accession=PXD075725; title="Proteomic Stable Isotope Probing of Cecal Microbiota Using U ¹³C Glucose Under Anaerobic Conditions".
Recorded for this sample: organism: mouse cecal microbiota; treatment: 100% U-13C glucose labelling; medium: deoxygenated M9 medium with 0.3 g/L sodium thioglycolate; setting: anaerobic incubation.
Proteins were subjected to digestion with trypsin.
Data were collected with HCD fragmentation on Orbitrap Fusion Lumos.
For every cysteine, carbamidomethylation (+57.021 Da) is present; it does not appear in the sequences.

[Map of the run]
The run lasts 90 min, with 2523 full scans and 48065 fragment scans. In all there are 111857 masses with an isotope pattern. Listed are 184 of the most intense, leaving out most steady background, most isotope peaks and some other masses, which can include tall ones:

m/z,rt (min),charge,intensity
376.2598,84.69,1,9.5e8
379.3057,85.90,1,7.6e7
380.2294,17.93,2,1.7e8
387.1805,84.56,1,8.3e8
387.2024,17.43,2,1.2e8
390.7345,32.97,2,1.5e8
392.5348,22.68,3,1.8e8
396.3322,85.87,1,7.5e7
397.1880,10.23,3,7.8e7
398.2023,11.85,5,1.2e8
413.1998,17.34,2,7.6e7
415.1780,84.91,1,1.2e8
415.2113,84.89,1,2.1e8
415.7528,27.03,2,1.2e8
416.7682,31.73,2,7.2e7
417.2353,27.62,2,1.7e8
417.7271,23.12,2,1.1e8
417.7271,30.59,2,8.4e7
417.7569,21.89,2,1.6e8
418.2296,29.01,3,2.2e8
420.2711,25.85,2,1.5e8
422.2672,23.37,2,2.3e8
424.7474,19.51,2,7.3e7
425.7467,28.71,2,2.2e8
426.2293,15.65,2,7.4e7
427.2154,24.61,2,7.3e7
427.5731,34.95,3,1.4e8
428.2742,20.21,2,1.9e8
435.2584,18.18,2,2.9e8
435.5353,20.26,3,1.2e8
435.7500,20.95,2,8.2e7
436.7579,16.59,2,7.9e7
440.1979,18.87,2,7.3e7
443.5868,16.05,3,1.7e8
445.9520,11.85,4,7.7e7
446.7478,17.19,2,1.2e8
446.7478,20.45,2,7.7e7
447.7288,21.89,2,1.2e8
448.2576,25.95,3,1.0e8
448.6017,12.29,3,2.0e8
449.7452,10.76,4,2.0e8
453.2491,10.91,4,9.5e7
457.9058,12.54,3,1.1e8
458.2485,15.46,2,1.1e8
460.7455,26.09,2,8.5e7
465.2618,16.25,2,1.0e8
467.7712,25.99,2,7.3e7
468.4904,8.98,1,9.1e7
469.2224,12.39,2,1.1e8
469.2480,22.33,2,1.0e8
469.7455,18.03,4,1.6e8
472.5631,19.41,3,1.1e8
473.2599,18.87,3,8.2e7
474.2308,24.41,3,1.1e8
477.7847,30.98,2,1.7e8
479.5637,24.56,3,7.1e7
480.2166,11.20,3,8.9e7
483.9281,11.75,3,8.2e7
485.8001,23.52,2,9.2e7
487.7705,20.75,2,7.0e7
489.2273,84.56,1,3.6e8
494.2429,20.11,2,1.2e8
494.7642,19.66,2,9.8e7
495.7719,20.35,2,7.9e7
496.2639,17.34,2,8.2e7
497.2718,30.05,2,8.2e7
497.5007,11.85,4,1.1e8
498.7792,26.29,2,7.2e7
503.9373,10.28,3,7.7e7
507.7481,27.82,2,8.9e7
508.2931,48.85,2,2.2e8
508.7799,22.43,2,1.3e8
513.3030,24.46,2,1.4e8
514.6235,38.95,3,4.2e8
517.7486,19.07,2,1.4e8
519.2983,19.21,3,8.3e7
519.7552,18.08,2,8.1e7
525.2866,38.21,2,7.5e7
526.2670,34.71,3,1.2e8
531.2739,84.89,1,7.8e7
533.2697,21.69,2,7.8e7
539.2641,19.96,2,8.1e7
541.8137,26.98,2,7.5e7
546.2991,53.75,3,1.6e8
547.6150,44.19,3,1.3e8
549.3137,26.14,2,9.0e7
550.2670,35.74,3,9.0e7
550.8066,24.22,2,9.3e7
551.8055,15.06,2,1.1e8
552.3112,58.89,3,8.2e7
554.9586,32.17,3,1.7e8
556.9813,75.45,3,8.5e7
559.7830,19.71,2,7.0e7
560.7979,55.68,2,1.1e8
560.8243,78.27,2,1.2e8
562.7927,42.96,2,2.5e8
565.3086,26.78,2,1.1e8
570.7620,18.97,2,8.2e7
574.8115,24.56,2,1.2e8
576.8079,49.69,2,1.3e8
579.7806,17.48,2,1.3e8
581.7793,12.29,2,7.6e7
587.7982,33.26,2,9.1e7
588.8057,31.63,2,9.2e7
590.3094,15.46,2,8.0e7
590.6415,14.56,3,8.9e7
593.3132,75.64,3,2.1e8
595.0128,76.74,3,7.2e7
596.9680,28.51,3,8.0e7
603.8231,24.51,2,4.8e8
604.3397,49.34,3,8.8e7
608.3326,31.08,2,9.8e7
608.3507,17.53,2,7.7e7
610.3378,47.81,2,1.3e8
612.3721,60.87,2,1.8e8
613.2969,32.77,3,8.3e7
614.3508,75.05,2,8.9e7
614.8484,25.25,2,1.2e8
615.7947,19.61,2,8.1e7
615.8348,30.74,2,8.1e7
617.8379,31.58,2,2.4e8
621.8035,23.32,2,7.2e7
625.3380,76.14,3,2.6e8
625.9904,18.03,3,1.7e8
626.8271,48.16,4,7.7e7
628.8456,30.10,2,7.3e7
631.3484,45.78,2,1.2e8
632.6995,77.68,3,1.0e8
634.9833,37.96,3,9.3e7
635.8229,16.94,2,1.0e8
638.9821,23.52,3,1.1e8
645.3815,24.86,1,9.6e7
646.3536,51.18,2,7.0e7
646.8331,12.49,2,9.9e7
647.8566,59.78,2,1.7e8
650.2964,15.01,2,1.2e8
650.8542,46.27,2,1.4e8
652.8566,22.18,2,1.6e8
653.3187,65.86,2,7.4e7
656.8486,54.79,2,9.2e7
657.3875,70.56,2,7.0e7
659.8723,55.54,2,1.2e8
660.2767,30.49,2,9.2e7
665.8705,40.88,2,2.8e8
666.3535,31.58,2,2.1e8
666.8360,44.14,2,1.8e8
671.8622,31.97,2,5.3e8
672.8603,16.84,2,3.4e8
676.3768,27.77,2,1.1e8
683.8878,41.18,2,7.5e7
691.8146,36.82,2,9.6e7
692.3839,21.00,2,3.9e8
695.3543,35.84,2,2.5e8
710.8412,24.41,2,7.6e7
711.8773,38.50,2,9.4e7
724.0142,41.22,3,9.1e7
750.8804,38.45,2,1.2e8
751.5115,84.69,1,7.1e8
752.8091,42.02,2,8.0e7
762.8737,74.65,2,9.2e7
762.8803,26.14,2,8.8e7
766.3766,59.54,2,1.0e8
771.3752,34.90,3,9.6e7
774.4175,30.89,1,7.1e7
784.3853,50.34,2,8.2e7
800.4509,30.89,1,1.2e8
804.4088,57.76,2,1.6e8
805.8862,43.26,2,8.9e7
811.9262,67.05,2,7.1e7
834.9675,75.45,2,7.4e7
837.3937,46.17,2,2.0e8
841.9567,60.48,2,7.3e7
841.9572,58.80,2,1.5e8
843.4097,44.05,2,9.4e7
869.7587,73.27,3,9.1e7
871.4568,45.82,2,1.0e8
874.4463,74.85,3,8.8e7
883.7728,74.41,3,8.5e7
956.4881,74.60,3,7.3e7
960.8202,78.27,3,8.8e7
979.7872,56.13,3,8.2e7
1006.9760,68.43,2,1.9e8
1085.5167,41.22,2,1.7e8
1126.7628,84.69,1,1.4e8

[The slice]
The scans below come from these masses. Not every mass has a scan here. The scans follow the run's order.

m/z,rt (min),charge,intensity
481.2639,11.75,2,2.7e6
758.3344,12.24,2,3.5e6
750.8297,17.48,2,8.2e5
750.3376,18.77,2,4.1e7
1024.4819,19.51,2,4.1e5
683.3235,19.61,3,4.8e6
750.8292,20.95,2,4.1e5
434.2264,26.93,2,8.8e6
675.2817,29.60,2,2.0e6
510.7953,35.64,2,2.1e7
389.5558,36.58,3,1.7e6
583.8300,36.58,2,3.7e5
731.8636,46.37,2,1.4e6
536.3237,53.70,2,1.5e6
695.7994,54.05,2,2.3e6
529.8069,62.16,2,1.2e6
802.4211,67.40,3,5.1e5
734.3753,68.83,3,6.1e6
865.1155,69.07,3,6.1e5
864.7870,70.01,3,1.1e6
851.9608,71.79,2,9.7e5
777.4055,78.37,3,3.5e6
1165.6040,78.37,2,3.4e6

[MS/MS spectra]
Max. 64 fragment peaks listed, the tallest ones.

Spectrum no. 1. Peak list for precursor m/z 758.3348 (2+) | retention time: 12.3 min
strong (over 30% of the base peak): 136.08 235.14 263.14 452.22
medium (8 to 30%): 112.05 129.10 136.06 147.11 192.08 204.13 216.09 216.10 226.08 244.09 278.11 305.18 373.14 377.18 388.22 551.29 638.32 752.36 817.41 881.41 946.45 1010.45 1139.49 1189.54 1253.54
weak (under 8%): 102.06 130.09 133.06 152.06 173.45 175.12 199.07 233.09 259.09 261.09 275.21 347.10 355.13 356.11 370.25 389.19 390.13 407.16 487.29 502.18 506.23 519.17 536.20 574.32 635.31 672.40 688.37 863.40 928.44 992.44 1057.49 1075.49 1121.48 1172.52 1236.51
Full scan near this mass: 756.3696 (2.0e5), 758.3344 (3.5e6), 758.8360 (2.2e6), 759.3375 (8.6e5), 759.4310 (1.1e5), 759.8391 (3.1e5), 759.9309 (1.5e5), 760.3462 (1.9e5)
Peptide: VYNEEENSVM(+15.99)TGK, 0.99
Marked peaks:
  102.06 imm E
  129.10 y1-H2O
  130.09 y1-NH3
  136.08 imm Y
  147.11 y1
  204.13 y2
  216.10 internal NE-CO
  226.08 internal NE-H2O
  235.14 a2
  244.09 internal NE
  259.09 internal EE
  263.14 b2
  278.11 internal YN
  305.18 y3
  355.13 internal NEE-H2O
  373.14 internal NEE
  377.18 b3
  388.22 y4-CH4SO
  407.16 internal YNE
  452.22 y4
  487.29 y5-CH4SO
  502.18 internal NEEE
  506.23 b4
  536.20 internal YNEE
  551.29 y5
  574.32 y6-CH4SO
  638.32 y6
  688.37 y7-CH4SO
  752.36 y7
  817.41 y8-CH4SO
  863.40 y8-H2O
  881.41 y8
  946.45 y9-CH4SO
  992.44 y9-H2O
  1010.45 y9
  1075.49 y10-CH4SO
  1121.48 y10-H2O
  1139.49 y10
  1189.54 y11-CH4SO
  1236.51 y11-NH3
  1253.54 y11

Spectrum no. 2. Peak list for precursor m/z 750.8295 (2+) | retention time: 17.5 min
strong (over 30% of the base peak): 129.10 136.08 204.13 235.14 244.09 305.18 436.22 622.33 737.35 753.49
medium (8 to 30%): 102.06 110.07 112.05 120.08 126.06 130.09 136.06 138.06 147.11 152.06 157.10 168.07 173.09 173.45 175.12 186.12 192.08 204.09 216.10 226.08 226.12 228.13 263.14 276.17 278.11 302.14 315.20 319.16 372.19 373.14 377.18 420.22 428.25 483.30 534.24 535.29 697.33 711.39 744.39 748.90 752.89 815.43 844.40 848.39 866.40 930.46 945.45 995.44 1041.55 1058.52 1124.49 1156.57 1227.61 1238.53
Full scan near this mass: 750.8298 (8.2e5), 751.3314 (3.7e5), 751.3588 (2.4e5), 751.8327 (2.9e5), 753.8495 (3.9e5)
Against scan 1, the neutral mass is about 15.01 Da lighter. The peaks in common include that scan's b2, b3, y1, y2 and y3. Moved by the same mass: scan 1's y7 to 737.35, y8 to 866.40, y9 to 995.44, y10 to 1124.49, y11 to 1238.53.
Peptide: VYNEEEN(+0.98)SVMTGK, 0.99
Marked peaks:
  102.06 imm E
  129.10 y1-H2O
  130.09 y1-NH3
  136.08 imm Y
  147.11 y1
  186.12 y2-H2O
  204.13 y2
  216.10 internal NE-CO
  226.08 internal NE-H2O
  235.14 a2
  244.09 internal NE
  263.14 b2
  278.11 internal YN
  302.14 internal N(+0.98)SV
  305.18 y3
  373.14 internal NEE
  377.18 b3
  436.22 y4
  535.29 y5
  622.33 y6
  737.35 y7
  848.39 y8-H2O
  866.40 y8
  995.44 y9
  1124.49 y10
  1238.53 y11

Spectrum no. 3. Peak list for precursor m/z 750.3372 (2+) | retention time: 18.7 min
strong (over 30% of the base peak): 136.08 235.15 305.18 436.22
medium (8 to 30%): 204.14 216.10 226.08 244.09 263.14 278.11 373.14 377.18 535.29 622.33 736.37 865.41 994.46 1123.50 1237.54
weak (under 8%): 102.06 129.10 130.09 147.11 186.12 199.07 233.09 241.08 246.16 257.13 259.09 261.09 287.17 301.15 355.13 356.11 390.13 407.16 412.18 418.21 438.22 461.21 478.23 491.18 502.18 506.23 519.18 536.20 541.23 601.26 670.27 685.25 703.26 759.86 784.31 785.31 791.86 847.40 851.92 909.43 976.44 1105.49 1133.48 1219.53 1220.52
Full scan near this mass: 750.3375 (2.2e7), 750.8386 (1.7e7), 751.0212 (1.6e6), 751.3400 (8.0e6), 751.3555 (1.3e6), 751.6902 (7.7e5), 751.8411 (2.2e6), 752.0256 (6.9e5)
Against scan 2, this peptide measures about 0.98 Da lighter. The peaks in common include that scan's b2, b3, y1, y2, y3, y4, y5 and y6. Moved by the same mass: scan 2's y7 to 736.37, y8 to 865.41, y9 to 994.46, y10 to 1123.50, y11 to 1237.54.
Peptide: VYNEEENSVMTGK, 0.99
Marked peaks:
  102.06 imm E
  129.10 y1-H2O
  130.09 y1-NH3
  136.08 imm Y
  147.11 y1
  186.12 y2-H2O
  204.14 y2
  216.10 internal NE-CO
  226.08 internal NE-H2O
  235.15 a2
  241.08 internal EE-H2O
  244.09 internal NE
  259.09 internal EE
  263.14 b2
  278.11 internal YN
  287.17 y3-H2O
  301.15 internal NSV
  305.18 y3
  355.13 internal NEE-H2O
  373.14 internal NEE
  377.18 b3
  407.16 internal YNE
  418.21 y4-H2O
  436.22 y4
  478.23 a4
  502.18 internal NEEE
  506.23 b4
  535.29 y5
  536.20 internal YNEE
  622.33 y6
  736.37 y7
  847.40 y8-H2O
  865.41 y8
  976.44 y9-H2O
  994.46 y9
  1105.49 y10-H2O
  1123.50 y10
  1219.53 y11-H2O
  1220.52 y11-NH3
  1237.54 y11

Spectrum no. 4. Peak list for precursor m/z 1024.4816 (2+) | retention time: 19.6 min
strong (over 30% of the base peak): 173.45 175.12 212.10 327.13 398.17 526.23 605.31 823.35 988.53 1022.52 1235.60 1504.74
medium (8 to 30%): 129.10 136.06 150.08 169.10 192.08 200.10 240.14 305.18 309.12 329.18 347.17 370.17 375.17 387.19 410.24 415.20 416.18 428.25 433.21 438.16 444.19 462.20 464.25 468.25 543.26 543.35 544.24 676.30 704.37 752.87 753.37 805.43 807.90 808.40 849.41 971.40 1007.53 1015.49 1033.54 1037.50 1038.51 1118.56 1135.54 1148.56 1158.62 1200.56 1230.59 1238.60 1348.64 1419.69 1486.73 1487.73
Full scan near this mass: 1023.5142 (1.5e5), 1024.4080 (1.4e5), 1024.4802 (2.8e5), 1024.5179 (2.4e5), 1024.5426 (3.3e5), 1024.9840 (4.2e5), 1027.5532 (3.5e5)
Peptide: EGTGAQPTASDEVTVHYTGK, 0.99
Marked peaks:
  129.10 y1-H2O
  200.10 internal AQ
  305.18 y3
  327.13 b4-H2O
  398.17 b5-H2O
  416.18 b5
  468.25 y4
  526.23 b6-H2O
  544.24 b6
  605.31 y5
  704.37 y6
  752.87 y14++
  753.37 y14++ 13C
  805.43 y7
  807.90 y15-H2O++
  808.40 y15-NH3++
  1015.49 prec-H2O++
  1033.54 y9
  1148.56 y10
  1235.60 y11
  1486.73 y14-H2O
  1487.73 y14-H2O 13C
  1504.74 y14
Another precursor seems to contribute: ASVAVAQANVNTATTSANNNK/2 at m/z 1023.51, with b4 329.18, b5 428.25, y8 849.41, y11 1135.54, y13 1348.64, y14 1419.69

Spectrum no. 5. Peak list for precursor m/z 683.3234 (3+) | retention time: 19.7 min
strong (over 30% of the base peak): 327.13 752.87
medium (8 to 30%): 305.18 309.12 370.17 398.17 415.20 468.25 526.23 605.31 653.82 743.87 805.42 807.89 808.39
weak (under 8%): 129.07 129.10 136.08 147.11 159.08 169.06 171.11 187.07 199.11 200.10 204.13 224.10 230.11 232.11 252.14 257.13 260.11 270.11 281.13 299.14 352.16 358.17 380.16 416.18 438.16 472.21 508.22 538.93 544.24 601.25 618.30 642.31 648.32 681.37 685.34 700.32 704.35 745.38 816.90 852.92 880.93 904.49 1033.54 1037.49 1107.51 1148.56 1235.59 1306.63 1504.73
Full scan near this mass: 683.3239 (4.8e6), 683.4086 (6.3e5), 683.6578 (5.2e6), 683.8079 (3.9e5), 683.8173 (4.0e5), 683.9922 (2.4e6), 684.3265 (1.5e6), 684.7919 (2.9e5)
The same neutral mass as scan 4, at another charge and at about the same time. Recurring here: scan 4's y4, y5, y7, y9, y10, y11, y14 and y14++.
Peptide: EGTGAQPTASDEVTVHYTGK, 0.99
Marked peaks:
  129.07 internal GA
  129.10 y1-H2O
  136.08 imm Y
  147.11 y1
  159.08 a2
  169.06 b2-H2O
  171.11 internal PT-CO
  187.07 b2
  199.11 internal PT
  200.10 internal AQ
  204.13 y2
  230.11 internal TGA
  257.13 internal GAQ
  270.11 b3-H2O
  305.18 y3
  327.13 b4-H2O
  358.17 internal TGAQ
  398.17 b5-H2O
  416.18 b5
  468.25 y4
  472.21 internal PTASD
  526.23 b6-H2O
  544.24 b6
  601.25 internal PTASDE
  605.31 y5
  618.30 y11++
  653.82 y12++
  704.35 y13++
  743.87 y14-H2O++
  752.87 y14++
  805.42 y7
  807.89 y15-H2O++
  808.39 y15-NH3++
  816.90 y15++
  880.93 y17++
  904.49 y8
  1033.54 y9
  1148.56 y10
  1235.59 y11
  1306.63 y12
  1504.73 y14

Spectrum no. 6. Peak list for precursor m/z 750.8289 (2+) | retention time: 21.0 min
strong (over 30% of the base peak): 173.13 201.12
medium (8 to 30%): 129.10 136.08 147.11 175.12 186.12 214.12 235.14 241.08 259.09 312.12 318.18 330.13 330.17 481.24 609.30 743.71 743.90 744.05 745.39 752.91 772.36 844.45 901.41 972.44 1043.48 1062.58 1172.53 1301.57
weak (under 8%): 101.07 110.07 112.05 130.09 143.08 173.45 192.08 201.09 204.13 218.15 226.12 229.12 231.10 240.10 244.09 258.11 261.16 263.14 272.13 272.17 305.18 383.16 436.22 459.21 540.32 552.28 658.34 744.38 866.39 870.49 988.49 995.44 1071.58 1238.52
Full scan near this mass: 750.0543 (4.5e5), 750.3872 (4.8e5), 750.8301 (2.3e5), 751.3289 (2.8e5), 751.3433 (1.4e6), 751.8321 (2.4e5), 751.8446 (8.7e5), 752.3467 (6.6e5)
Same precursor as scan 2, but 4 min later. The peaks in common include scan 2's b2, y1, y2, y3, y4, y8, y9 and y11.
Peptide: VYNEEEN(+0.98)SVMTGK, 0.85
Marked peaks:
  129.10 y1-H2O
  130.09 y1-NH3
  136.08 imm Y
  147.11 y1
  186.12 y2-H2O
  204.13 y2
  235.14 a2
  263.14 b2
  305.18 y3
  436.22 y4
  866.39 y8
  995.44 y9
  1238.52 y11

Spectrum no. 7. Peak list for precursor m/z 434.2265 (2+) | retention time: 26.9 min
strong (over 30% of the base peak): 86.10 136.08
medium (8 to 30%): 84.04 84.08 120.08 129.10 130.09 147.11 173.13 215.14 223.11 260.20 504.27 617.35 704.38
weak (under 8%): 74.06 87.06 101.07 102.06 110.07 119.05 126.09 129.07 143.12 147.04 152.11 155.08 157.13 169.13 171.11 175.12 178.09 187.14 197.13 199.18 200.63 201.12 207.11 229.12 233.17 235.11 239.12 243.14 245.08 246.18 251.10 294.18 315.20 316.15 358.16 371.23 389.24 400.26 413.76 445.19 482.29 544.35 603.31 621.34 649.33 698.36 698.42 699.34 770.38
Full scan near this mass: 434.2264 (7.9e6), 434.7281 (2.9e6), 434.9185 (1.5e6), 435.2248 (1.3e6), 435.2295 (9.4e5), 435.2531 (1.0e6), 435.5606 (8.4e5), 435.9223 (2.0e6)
Peptide: YSIDELK, 0.95
Marked peaks:
  84.04 imm E-H2O
  84.08 imm K-NH3
  86.10 imm L/I
  102.06 imm E
  129.10 y1-H2O
  130.09 y1-NH3
  136.08 imm Y
  147.11 y1
  173.13 internal SI-CO
  201.12 internal SI
  215.14 internal EL-CO
  223.11 a2
  229.12 internal ID
  243.14 internal EL
  245.08 internal DE
  251.10 b2
  260.20 y2
  316.15 internal SID
  358.16 internal IDE
  371.23 y3-H2O
  389.24 y3
  445.19 internal SIDE
  504.27 y4
  617.35 y5
  704.38 y6

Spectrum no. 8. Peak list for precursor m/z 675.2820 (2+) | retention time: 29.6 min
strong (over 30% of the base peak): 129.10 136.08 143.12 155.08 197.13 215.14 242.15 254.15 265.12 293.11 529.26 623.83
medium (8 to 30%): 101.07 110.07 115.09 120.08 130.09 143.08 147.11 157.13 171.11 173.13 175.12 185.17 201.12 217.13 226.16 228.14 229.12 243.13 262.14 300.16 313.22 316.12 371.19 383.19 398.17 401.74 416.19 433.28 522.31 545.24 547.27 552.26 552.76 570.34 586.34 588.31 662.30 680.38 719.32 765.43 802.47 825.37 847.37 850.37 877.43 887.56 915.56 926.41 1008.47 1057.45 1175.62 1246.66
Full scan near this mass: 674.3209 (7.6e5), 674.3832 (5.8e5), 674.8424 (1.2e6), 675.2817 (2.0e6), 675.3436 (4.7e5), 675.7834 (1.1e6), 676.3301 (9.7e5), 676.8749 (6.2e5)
Peptide: YEMTYDGDIDK, 0.99
Marked peaks:
  129.10 y1-H2O
  130.09 y1-NH3
  136.08 imm Y
  147.11 y1
  262.14 y2
  265.12 a2
  293.11 b2
  529.26 y5-H2O
  547.27 y5
  662.30 y6
  825.37 y7
  926.41 y8
  1057.45 y9

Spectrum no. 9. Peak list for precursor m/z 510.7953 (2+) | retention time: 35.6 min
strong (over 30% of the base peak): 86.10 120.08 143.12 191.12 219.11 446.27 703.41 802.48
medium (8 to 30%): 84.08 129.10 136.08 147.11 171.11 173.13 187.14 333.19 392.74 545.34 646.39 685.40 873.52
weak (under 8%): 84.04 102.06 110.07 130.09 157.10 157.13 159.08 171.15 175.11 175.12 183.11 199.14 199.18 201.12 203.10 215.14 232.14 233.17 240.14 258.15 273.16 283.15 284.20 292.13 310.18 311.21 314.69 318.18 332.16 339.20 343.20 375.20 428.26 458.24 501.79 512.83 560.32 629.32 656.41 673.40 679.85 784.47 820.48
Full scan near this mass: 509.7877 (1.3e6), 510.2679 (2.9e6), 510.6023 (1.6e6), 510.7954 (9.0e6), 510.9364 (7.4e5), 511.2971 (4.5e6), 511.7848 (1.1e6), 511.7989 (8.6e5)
Peptide: FAVVKETAR, 0.95
Marked peaks:
  84.04 imm E-H2O
  84.08 imm K-NH3
  102.06 imm E
  120.08 imm F
  143.12 internal AV-CO
  171.11 internal AV
  171.15 internal VV-CO
  175.12 y1
  191.12 a2
  199.14 internal VV
  219.11 b2
  240.14 internal KE-H2O
  258.15 internal KE
  318.18 b3
  343.20 y6-H2O++
  392.74 y7-H2O++
  428.26 y8-H2O++
  458.24 y4-H2O
  501.79 prec-H2O++
  545.34 b5
  685.40 y6-H2O
  703.41 y6
  784.47 y7-H2O
  802.48 y7
  873.52 y8

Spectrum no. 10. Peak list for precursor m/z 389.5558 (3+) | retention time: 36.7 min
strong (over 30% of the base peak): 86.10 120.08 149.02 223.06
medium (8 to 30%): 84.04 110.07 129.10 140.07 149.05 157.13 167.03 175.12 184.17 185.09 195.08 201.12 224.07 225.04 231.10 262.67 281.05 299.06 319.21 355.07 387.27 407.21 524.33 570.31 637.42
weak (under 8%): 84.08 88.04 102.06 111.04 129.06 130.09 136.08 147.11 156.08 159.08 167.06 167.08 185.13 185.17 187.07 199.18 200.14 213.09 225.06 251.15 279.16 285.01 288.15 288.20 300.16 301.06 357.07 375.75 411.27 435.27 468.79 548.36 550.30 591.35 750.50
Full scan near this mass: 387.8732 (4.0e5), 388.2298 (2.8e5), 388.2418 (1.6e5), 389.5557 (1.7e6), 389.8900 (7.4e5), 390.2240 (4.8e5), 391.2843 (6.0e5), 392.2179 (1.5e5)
Peptide: ETDAILHVLR, 0.95
Marked peaks:
  84.04 imm E-H2O
  86.10 imm L/I
  88.04 imm D
  102.06 a1
  110.07 imm H
  175.12 y1
  213.09 b2-H2O
  231.10 b2
  262.67 y4++
  288.20 y2
  300.16 internal DAI
  319.21 y5++
  375.75 y6++
  387.27 y3
  411.27 y7++
  435.27 internal AILH
  468.79 y8++
  524.33 y4
  637.42 y5
  750.50 y6

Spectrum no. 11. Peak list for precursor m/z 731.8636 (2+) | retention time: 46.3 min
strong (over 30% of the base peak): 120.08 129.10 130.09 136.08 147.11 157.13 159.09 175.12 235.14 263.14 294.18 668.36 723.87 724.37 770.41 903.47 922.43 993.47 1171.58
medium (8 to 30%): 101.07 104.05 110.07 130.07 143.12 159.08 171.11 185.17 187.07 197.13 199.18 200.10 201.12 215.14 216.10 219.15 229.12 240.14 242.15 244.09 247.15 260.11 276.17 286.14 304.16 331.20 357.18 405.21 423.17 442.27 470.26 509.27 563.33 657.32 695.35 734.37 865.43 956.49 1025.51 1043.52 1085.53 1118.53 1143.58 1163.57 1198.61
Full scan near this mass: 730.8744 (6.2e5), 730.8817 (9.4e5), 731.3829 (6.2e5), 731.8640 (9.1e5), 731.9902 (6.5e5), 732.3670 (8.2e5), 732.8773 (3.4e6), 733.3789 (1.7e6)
Peptide: ADIGLAGMTVTEER, 0.99
Marked peaks:
  104.05 imm M
  159.08 a2
  175.12 y1
  187.07 b2
  304.16 y2
  357.18 b4
  442.27 a5
  470.26 b5
  734.37 y6
  922.43 y8
  993.47 y9
  1163.57 y11

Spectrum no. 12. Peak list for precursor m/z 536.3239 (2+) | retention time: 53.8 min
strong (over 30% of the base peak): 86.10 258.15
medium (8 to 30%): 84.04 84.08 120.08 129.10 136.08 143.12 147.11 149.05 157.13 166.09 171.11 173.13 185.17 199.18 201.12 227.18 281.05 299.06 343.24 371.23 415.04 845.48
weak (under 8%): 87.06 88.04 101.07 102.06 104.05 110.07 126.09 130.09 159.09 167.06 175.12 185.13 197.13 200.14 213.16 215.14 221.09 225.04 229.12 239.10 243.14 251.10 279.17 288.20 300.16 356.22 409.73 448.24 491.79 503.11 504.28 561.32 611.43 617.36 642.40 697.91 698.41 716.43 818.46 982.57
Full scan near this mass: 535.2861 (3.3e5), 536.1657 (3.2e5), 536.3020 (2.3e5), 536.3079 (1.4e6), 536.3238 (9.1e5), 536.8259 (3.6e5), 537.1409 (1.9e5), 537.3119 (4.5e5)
Peptide: IIEVLDTLR, 0.99
Marked peaks:
  84.04 imm E-H2O
  86.10 imm L/I
  88.04 imm D
  102.06 imm E
  175.12 y1
  199.18 a2
  227.18 b2
  288.20 y2
  356.22 b3
  504.28 y4
  617.36 y5
  716.43 y6
  845.48 y7

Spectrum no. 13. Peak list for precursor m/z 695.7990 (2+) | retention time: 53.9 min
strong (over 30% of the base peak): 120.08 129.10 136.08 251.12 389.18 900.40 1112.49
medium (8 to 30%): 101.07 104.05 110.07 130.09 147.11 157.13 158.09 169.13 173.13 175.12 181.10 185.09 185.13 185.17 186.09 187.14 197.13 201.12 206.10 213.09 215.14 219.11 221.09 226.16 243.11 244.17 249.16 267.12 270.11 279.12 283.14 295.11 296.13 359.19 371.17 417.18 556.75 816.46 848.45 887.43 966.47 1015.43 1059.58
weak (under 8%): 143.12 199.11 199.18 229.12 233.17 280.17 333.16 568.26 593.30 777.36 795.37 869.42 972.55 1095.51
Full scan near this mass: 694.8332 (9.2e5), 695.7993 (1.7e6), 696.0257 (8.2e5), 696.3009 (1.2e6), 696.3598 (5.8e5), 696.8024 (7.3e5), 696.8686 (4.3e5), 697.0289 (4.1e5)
Peptide: MFPDGFPYTCR, 0.90
Marked peaks:
  104.05 imm M
  120.08 imm F
  136.08 imm Y
  158.09 y1-NH3
  175.12 y1
  251.12 a2
  270.11 internal PDG
  279.12 b2
  417.18 internal FPDG
  556.75 y9++
  900.40 y7
  1015.43 y8
  1112.49 y9
Another precursor seems to contribute: YMEPSTIDMFR/2 at m/z 695.31, with b2 295.11, y4 568.26, y7 869.42, y8 966.47, y9 1095.51

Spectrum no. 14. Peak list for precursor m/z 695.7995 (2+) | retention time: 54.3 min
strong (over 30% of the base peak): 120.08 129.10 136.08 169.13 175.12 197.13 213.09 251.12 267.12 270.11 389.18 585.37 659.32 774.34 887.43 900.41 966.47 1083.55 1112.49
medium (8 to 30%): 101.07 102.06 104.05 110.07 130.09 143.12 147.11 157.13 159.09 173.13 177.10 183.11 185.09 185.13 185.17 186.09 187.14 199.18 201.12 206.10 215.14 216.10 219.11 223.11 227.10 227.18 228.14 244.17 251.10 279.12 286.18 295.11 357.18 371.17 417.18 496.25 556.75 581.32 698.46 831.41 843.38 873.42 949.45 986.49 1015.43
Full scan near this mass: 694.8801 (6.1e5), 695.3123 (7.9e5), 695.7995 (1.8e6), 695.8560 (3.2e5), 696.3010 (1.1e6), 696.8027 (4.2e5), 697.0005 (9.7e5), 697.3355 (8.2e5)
Same precursor as scan 13 and at about the same time. The peaks in common include scan 13's b2, y1, y7, y8, y9 and y9++.
Peptide: MFPDGFPYTCR, 0.99
Marked peaks:
  104.05 imm M
  120.08 imm F
  136.08 imm Y
  175.12 y1
  251.12 a2
  270.11 internal PDG
  279.12 b2
  417.18 internal FPDG
  556.75 y9++
  843.38 y6
  900.41 y7
  1015.43 y8
  1112.49 y9

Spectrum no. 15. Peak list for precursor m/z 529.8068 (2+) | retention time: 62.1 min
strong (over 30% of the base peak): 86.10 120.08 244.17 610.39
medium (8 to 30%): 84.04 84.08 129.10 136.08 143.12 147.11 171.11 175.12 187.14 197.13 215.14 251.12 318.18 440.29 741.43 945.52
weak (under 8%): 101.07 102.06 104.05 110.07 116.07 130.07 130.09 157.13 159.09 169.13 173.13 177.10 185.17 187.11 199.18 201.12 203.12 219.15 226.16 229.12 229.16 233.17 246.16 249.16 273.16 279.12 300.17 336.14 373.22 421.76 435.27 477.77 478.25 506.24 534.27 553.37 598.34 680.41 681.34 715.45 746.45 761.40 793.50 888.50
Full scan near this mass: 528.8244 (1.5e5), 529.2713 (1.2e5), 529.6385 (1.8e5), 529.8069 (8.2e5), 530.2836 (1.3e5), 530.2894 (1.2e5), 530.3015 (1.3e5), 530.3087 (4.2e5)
Peptide: LGFMGIPVPK, 0.99
Marked peaks:
  84.08 imm K-NH3
  86.10 imm L/I
  104.05 imm M
  120.08 imm F
  129.10 y1-H2O
  130.09 y1-NH3
  143.12 a2
  147.11 y1
  169.13 internal PV-CO
  171.11 b2
  197.13 internal PV
  226.16 y2-H2O
  244.17 y2
  251.12 internal FM-CO
  279.12 internal FM
  300.17 b3-H2O
  318.18 b3
  336.14 internal GFM
  440.29 y4
  478.25 a5
  506.24 b5
  553.37 y5
  610.39 y6
  741.43 y7
  888.50 y8
  945.52 y9

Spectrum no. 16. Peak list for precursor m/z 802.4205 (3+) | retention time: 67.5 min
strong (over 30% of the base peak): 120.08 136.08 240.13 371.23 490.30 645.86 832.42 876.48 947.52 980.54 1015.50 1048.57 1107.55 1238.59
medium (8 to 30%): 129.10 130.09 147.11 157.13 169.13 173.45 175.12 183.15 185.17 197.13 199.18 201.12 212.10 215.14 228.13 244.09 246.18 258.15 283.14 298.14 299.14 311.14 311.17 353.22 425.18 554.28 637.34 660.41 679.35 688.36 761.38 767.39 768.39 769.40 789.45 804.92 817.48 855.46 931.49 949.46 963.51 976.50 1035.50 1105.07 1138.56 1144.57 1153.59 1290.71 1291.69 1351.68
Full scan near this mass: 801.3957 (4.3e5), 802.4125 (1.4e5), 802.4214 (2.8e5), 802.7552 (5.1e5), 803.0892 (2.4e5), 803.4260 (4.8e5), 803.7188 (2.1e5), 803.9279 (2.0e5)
Peptide: no confident match

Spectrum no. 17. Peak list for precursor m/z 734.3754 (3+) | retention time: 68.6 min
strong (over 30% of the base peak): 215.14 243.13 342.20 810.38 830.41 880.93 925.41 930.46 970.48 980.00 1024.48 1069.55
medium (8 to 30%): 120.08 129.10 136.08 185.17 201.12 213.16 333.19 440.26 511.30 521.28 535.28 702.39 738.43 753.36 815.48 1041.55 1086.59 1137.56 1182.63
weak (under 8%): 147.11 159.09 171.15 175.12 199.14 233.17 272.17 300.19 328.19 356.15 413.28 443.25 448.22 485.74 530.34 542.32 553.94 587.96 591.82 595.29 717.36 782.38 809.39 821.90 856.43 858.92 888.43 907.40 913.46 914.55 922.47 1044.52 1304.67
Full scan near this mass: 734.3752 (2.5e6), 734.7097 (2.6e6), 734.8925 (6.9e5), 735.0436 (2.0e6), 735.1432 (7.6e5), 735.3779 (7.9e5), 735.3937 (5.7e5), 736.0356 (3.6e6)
Peptide: LEVVTPEESMGDVIGDLNKR, 0.50; else IEVVTPEESMGDVIGDLNKR, 0.50
Marked peaks for the leading candidate:
  171.15 internal VV-CO
  175.12 y1
  185.17 internal VI-CO
  199.14 internal VV
  201.12 internal VT
  213.16 internal VI
  215.14 a2
  243.13 b2
  300.19 internal VVT
  328.19 internal EVV
  342.20 b3
  356.15 internal PEE
  530.34 y4
  542.32 b5
  702.39 y6
  717.36 y13++
  815.48 y7
  821.90 y15-NH3++
  830.41 y15++
  880.93 y16++
  914.55 y8
  930.46 y17++
  980.00 y18++
  1044.52 y19++
  1086.59 y10
  1304.67 y12

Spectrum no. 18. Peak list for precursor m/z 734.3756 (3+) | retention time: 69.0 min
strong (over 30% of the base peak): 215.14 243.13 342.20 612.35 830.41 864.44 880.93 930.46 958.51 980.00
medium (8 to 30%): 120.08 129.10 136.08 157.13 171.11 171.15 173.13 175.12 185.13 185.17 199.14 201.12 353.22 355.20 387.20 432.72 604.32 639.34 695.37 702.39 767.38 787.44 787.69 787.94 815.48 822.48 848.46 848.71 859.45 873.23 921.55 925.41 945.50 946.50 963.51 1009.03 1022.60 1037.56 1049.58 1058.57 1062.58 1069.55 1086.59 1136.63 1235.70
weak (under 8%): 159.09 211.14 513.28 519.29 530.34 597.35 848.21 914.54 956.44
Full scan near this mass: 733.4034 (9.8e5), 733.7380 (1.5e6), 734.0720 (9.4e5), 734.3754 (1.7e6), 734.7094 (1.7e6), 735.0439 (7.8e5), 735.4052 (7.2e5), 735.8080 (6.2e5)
Peptide: LEVVTPEESMGDVIGDLNKR, 0.50; else IEVVTPEESMGDVIGDLNKR, 0.50
Marked peaks for the leading candidate:
  175.12 y1
  215.14 a2
  243.13 b2
  342.20 b3
  530.34 y4
  702.39 y6
  815.48 y7
  830.41 y15++
  880.93 y16++
  914.54 y8
  930.46 y17++
  980.00 y18++
  1086.59 y10

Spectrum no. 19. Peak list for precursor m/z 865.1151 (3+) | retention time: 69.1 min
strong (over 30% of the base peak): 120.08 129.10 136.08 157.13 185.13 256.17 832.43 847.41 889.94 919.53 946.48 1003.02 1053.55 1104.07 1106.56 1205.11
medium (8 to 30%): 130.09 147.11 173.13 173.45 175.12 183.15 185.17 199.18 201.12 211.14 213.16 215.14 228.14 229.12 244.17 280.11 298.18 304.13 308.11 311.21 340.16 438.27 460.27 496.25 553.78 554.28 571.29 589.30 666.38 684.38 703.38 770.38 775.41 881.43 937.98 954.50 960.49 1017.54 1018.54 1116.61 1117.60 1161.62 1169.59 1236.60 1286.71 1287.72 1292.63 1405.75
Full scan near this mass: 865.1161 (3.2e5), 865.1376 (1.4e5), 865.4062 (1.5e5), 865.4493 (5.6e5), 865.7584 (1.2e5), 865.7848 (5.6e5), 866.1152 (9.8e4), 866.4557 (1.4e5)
Peptide: AIAMTTLLN(+0.98)GSNPFNQPGVEVYKK, 0.98
Marked peaks:
  120.08 imm F
  129.10 y1-H2O
  130.09 y1-NH3
  136.08 imm Y
  147.11 y1
  157.13 a2
  185.13 b2
  201.12 internal LN(+0.98)-CO
  215.14 internal TL
  229.12 internal LN(+0.98)
  256.17 b3
  304.13 internal AMT
  340.16 internal NQP
  438.27 y3
  460.27 y8++
  571.29 b6-H2O
  589.30 b6
  666.38 y5
  684.38 b7-H2O
  703.38 y12++
  832.43 y15++
  881.43 y16-NH3++
  889.94 y16++
  919.53 y8
  937.98 y17-NH3++
  946.48 y17++
  1003.02 y18++
  1053.55 y19++
  1104.07 y20++
  1161.62 y10
  1169.59 y21++
  1205.11 y22++
  1405.75 y12

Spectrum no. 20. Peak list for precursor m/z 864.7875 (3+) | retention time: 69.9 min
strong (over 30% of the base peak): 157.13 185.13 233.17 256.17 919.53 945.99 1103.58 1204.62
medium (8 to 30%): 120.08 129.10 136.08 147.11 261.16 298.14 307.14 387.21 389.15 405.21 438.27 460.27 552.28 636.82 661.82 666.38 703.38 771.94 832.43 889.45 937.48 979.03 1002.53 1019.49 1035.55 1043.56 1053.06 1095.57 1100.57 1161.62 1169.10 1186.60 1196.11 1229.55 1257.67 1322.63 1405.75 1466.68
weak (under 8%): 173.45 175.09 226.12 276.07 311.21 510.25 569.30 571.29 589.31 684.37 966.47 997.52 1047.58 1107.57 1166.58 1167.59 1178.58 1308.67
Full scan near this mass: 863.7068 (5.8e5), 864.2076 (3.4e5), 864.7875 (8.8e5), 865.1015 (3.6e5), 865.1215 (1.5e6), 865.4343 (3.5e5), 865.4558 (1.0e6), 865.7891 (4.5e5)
Compared with scan 19, the neutral mass is about 0.98 Da lighter. The peaks in common include that scan's y3, y5, y8, y8++, y10, y12, y12++ and y15++. Moved by the same mass, divided by the ion's charge: scan 19's y16++ to 889.45, y17++ to 945.99, y18++ to 1002.53, y19++ to 1053.06, y20++ to 1103.58.
Peptide: AIAMTTLLNGSNPFNQPGVEVYKK, 0.99
Marked peaks:
  120.08 imm F
  129.10 y1-H2O
  136.08 imm Y
  147.11 y1
  157.13 a2
  185.13 b2
  226.12 internal QP
  256.17 b3
  387.21 b4
  438.27 y3
  460.27 y8++
  571.29 b6-H2O
  589.31 b6
  666.38 y5
  684.37 b7-H2O
  703.38 y12++
  832.43 y15++
  889.45 y16++
  919.53 y8
  937.48 y17-NH3++
  945.99 y17++
  1002.53 y18++
  1047.58 y9
  1053.06 y19++
  1103.58 y20++
  1161.62 y10
  1169.10 y21++
  1196.11 y22-NH3++
  1204.62 y22++
  1405.75 y12
Another precursor seems to contribute: VHVATYQAASGAGAAAMQELINQYK/3 at m/z 864.77, with y4 552.28, y8 1035.55, y9 1166.58, y11 1308.67

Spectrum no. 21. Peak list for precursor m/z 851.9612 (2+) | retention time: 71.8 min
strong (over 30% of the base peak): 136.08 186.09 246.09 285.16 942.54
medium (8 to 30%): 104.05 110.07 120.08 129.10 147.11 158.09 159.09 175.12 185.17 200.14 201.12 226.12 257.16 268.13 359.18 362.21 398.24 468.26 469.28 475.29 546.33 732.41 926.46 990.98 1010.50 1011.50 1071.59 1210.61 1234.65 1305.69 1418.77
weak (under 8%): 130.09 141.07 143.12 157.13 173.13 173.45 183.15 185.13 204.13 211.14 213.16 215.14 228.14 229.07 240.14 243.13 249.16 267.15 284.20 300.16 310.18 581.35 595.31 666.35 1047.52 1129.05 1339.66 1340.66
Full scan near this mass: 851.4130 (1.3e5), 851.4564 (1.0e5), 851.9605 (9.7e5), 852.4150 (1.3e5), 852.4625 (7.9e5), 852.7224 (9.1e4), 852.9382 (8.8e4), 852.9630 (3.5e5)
Peptide: NIGIAYEPIWAIGTGK, 0.75
Marked peaks:
  129.10 y1-H2O
  130.09 y1-NH3
  136.08 imm Y
  147.11 y1
  157.13 internal IA-CO
  159.09 imm W
  183.15 internal PI-CO
  185.13 internal IA
  200.14 a2
  204.13 y2
  211.14 internal PI
  228.14 b2
  257.16 a3
  267.15 b3-H2O
  268.13 b3-NH3
  284.20 internal IGI
  285.16 b3
  362.21 y4
  398.24 b4
  468.26 internal PIWA
  469.28 b5
  475.29 y5
  546.33 y6
  581.35 internal PIWAI
  732.41 y7
  942.54 y9
  1071.59 y10
  1234.65 y11
  1305.69 y12
  1418.77 y13

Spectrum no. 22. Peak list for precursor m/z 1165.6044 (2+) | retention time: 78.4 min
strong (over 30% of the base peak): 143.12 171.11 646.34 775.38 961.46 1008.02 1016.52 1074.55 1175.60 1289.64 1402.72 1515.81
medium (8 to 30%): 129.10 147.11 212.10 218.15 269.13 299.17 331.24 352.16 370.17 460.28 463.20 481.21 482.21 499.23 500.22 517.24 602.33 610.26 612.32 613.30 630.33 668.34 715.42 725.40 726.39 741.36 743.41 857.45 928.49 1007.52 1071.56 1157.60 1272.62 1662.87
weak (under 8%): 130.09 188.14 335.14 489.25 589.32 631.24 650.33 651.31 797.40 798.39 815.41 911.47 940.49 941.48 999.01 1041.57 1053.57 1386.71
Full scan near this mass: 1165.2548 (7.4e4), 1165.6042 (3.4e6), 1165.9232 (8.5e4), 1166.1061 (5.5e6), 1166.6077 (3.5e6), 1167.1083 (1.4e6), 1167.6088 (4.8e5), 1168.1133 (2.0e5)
Peptide: GLQPNGTFLLNTIWEGEELAK, 0.99
Marked peaks:
  129.10 y1-H2O
  130.09 y1-NH3
  143.12 a2
  147.11 y1
  171.11 b2
  212.10 internal PN
  218.15 y2
  269.13 internal PNG
  299.17 b3
  331.24 y3
  370.17 internal PNGT
  460.28 y4
  517.24 internal PNGTF
  589.32 y5
  630.33 internal PNGTFL
  646.34 y6
  650.33 b7-H2O
  651.31 b7-NH3
  668.34 b7
  775.38 y7
  797.40 b8-H2O
  798.39 b8-NH3
  815.41 b8
  911.47 b9-NH3
  928.49 b9
  961.46 y8
  1007.52 y18-H2O++
  1008.02 y18-NH3++
  1016.52 y18++
  1041.57 b10
  1071.56 y19-H2O++
  1074.55 y9
  1175.60 y10
  1272.62 y11-NH3
  1289.64 y11
  1402.72 y12
  1515.81 y13
  1662.87 y14

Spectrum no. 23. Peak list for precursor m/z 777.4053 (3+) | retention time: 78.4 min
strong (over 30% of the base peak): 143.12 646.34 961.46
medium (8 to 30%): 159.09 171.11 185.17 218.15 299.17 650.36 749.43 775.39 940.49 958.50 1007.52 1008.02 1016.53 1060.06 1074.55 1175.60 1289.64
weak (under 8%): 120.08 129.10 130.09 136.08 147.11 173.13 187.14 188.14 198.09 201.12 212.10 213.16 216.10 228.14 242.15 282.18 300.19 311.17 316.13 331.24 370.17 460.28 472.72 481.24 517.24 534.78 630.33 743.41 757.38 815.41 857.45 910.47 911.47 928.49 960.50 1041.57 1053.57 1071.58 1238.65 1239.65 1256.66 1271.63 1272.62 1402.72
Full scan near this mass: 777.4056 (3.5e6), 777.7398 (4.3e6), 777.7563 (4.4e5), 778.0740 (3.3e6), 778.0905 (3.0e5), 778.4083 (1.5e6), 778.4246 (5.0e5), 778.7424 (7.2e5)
The same neutral mass as scan 22, at another charge and at about the same time. Recurring here: that scan's y6, y7, y8, y9, y10, y11, y12 and y18++.
Peptide: GLQPNGTFLLNTIWEGEELAK, 0.99
Marked peaks:
  120.08 imm F
  129.10 y1-H2O
  130.09 y1-NH3
  143.12 a2
  147.11 y1
  159.09 imm W
  171.11 b2
  198.09 internal NT-H2O
  201.12 y2-NH3
  212.10 internal PN
  216.10 internal NT
  218.15 y2
  228.14 internal LN
  242.15 internal LQ
  299.17 b3
  316.13 internal WE
  331.24 y3
  370.17 internal PNGT
  460.28 y4
  472.72 y8-NH3++
  481.24 y8++
  517.24 internal PNGTF
  630.33 internal PNGTFL
  646.34 y6
  757.38 y7-H2O
  775.39 y7
  815.41 b8
  911.47 b9-NH3
  928.49 b9
  961.46 y8
  1007.52 y18-H2O++
  1008.02 y18-NH3++
  1016.53 y18++
  1041.57 b10
  1074.55 y9
  1175.60 y10
  1238.65 b12-H2O
  1239.65 b12-NH3
  1256.66 b12
  1271.63 y11-H2O
  1272.62 y11-NH3
  1289.64 y11
  1402.72 y12

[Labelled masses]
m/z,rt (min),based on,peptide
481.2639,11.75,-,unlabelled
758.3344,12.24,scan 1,VYNEEENSVM(+15.99)TGK
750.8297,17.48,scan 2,VYNEEEN(+0.98)SVMTGK
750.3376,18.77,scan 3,VYNEEENSVMTGK
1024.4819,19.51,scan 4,EGTGAQPTASDEVTVHYTGK
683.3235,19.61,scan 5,EGTGAQPTASDEVTVHYTGK
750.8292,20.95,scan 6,VYNEEEN(+0.98)SVMTGK
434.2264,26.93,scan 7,YSIDELK
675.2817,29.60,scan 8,YEMTYDGDIDK
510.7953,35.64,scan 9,FAVVKETAR
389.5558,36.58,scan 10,ETDAILHVLR
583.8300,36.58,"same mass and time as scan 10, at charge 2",ETDAILHVLR
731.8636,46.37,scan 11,ADIGLAGMTVTEER
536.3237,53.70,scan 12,IIEVLDTLR
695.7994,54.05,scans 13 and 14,MFPDGFPYTCR
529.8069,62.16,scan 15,LGFMGIPVPK
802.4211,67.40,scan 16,unlabelled
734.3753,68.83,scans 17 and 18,LEVVTPEESMGDVIGDLNKR (I or L uncertain)
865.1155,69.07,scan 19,AIAMTTLLN(+0.98)GSNPFNQPGVEVYKK
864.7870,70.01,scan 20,AIAMTTLLNGSNPFNQPGVEVYKK
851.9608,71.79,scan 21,NIGIAYEPIWAIGTGK (uncertain)
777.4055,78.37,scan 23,GLQPNGTFLLNTIWEGEELAK
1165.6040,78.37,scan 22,GLQPNGTFLLNTIWEGEELAK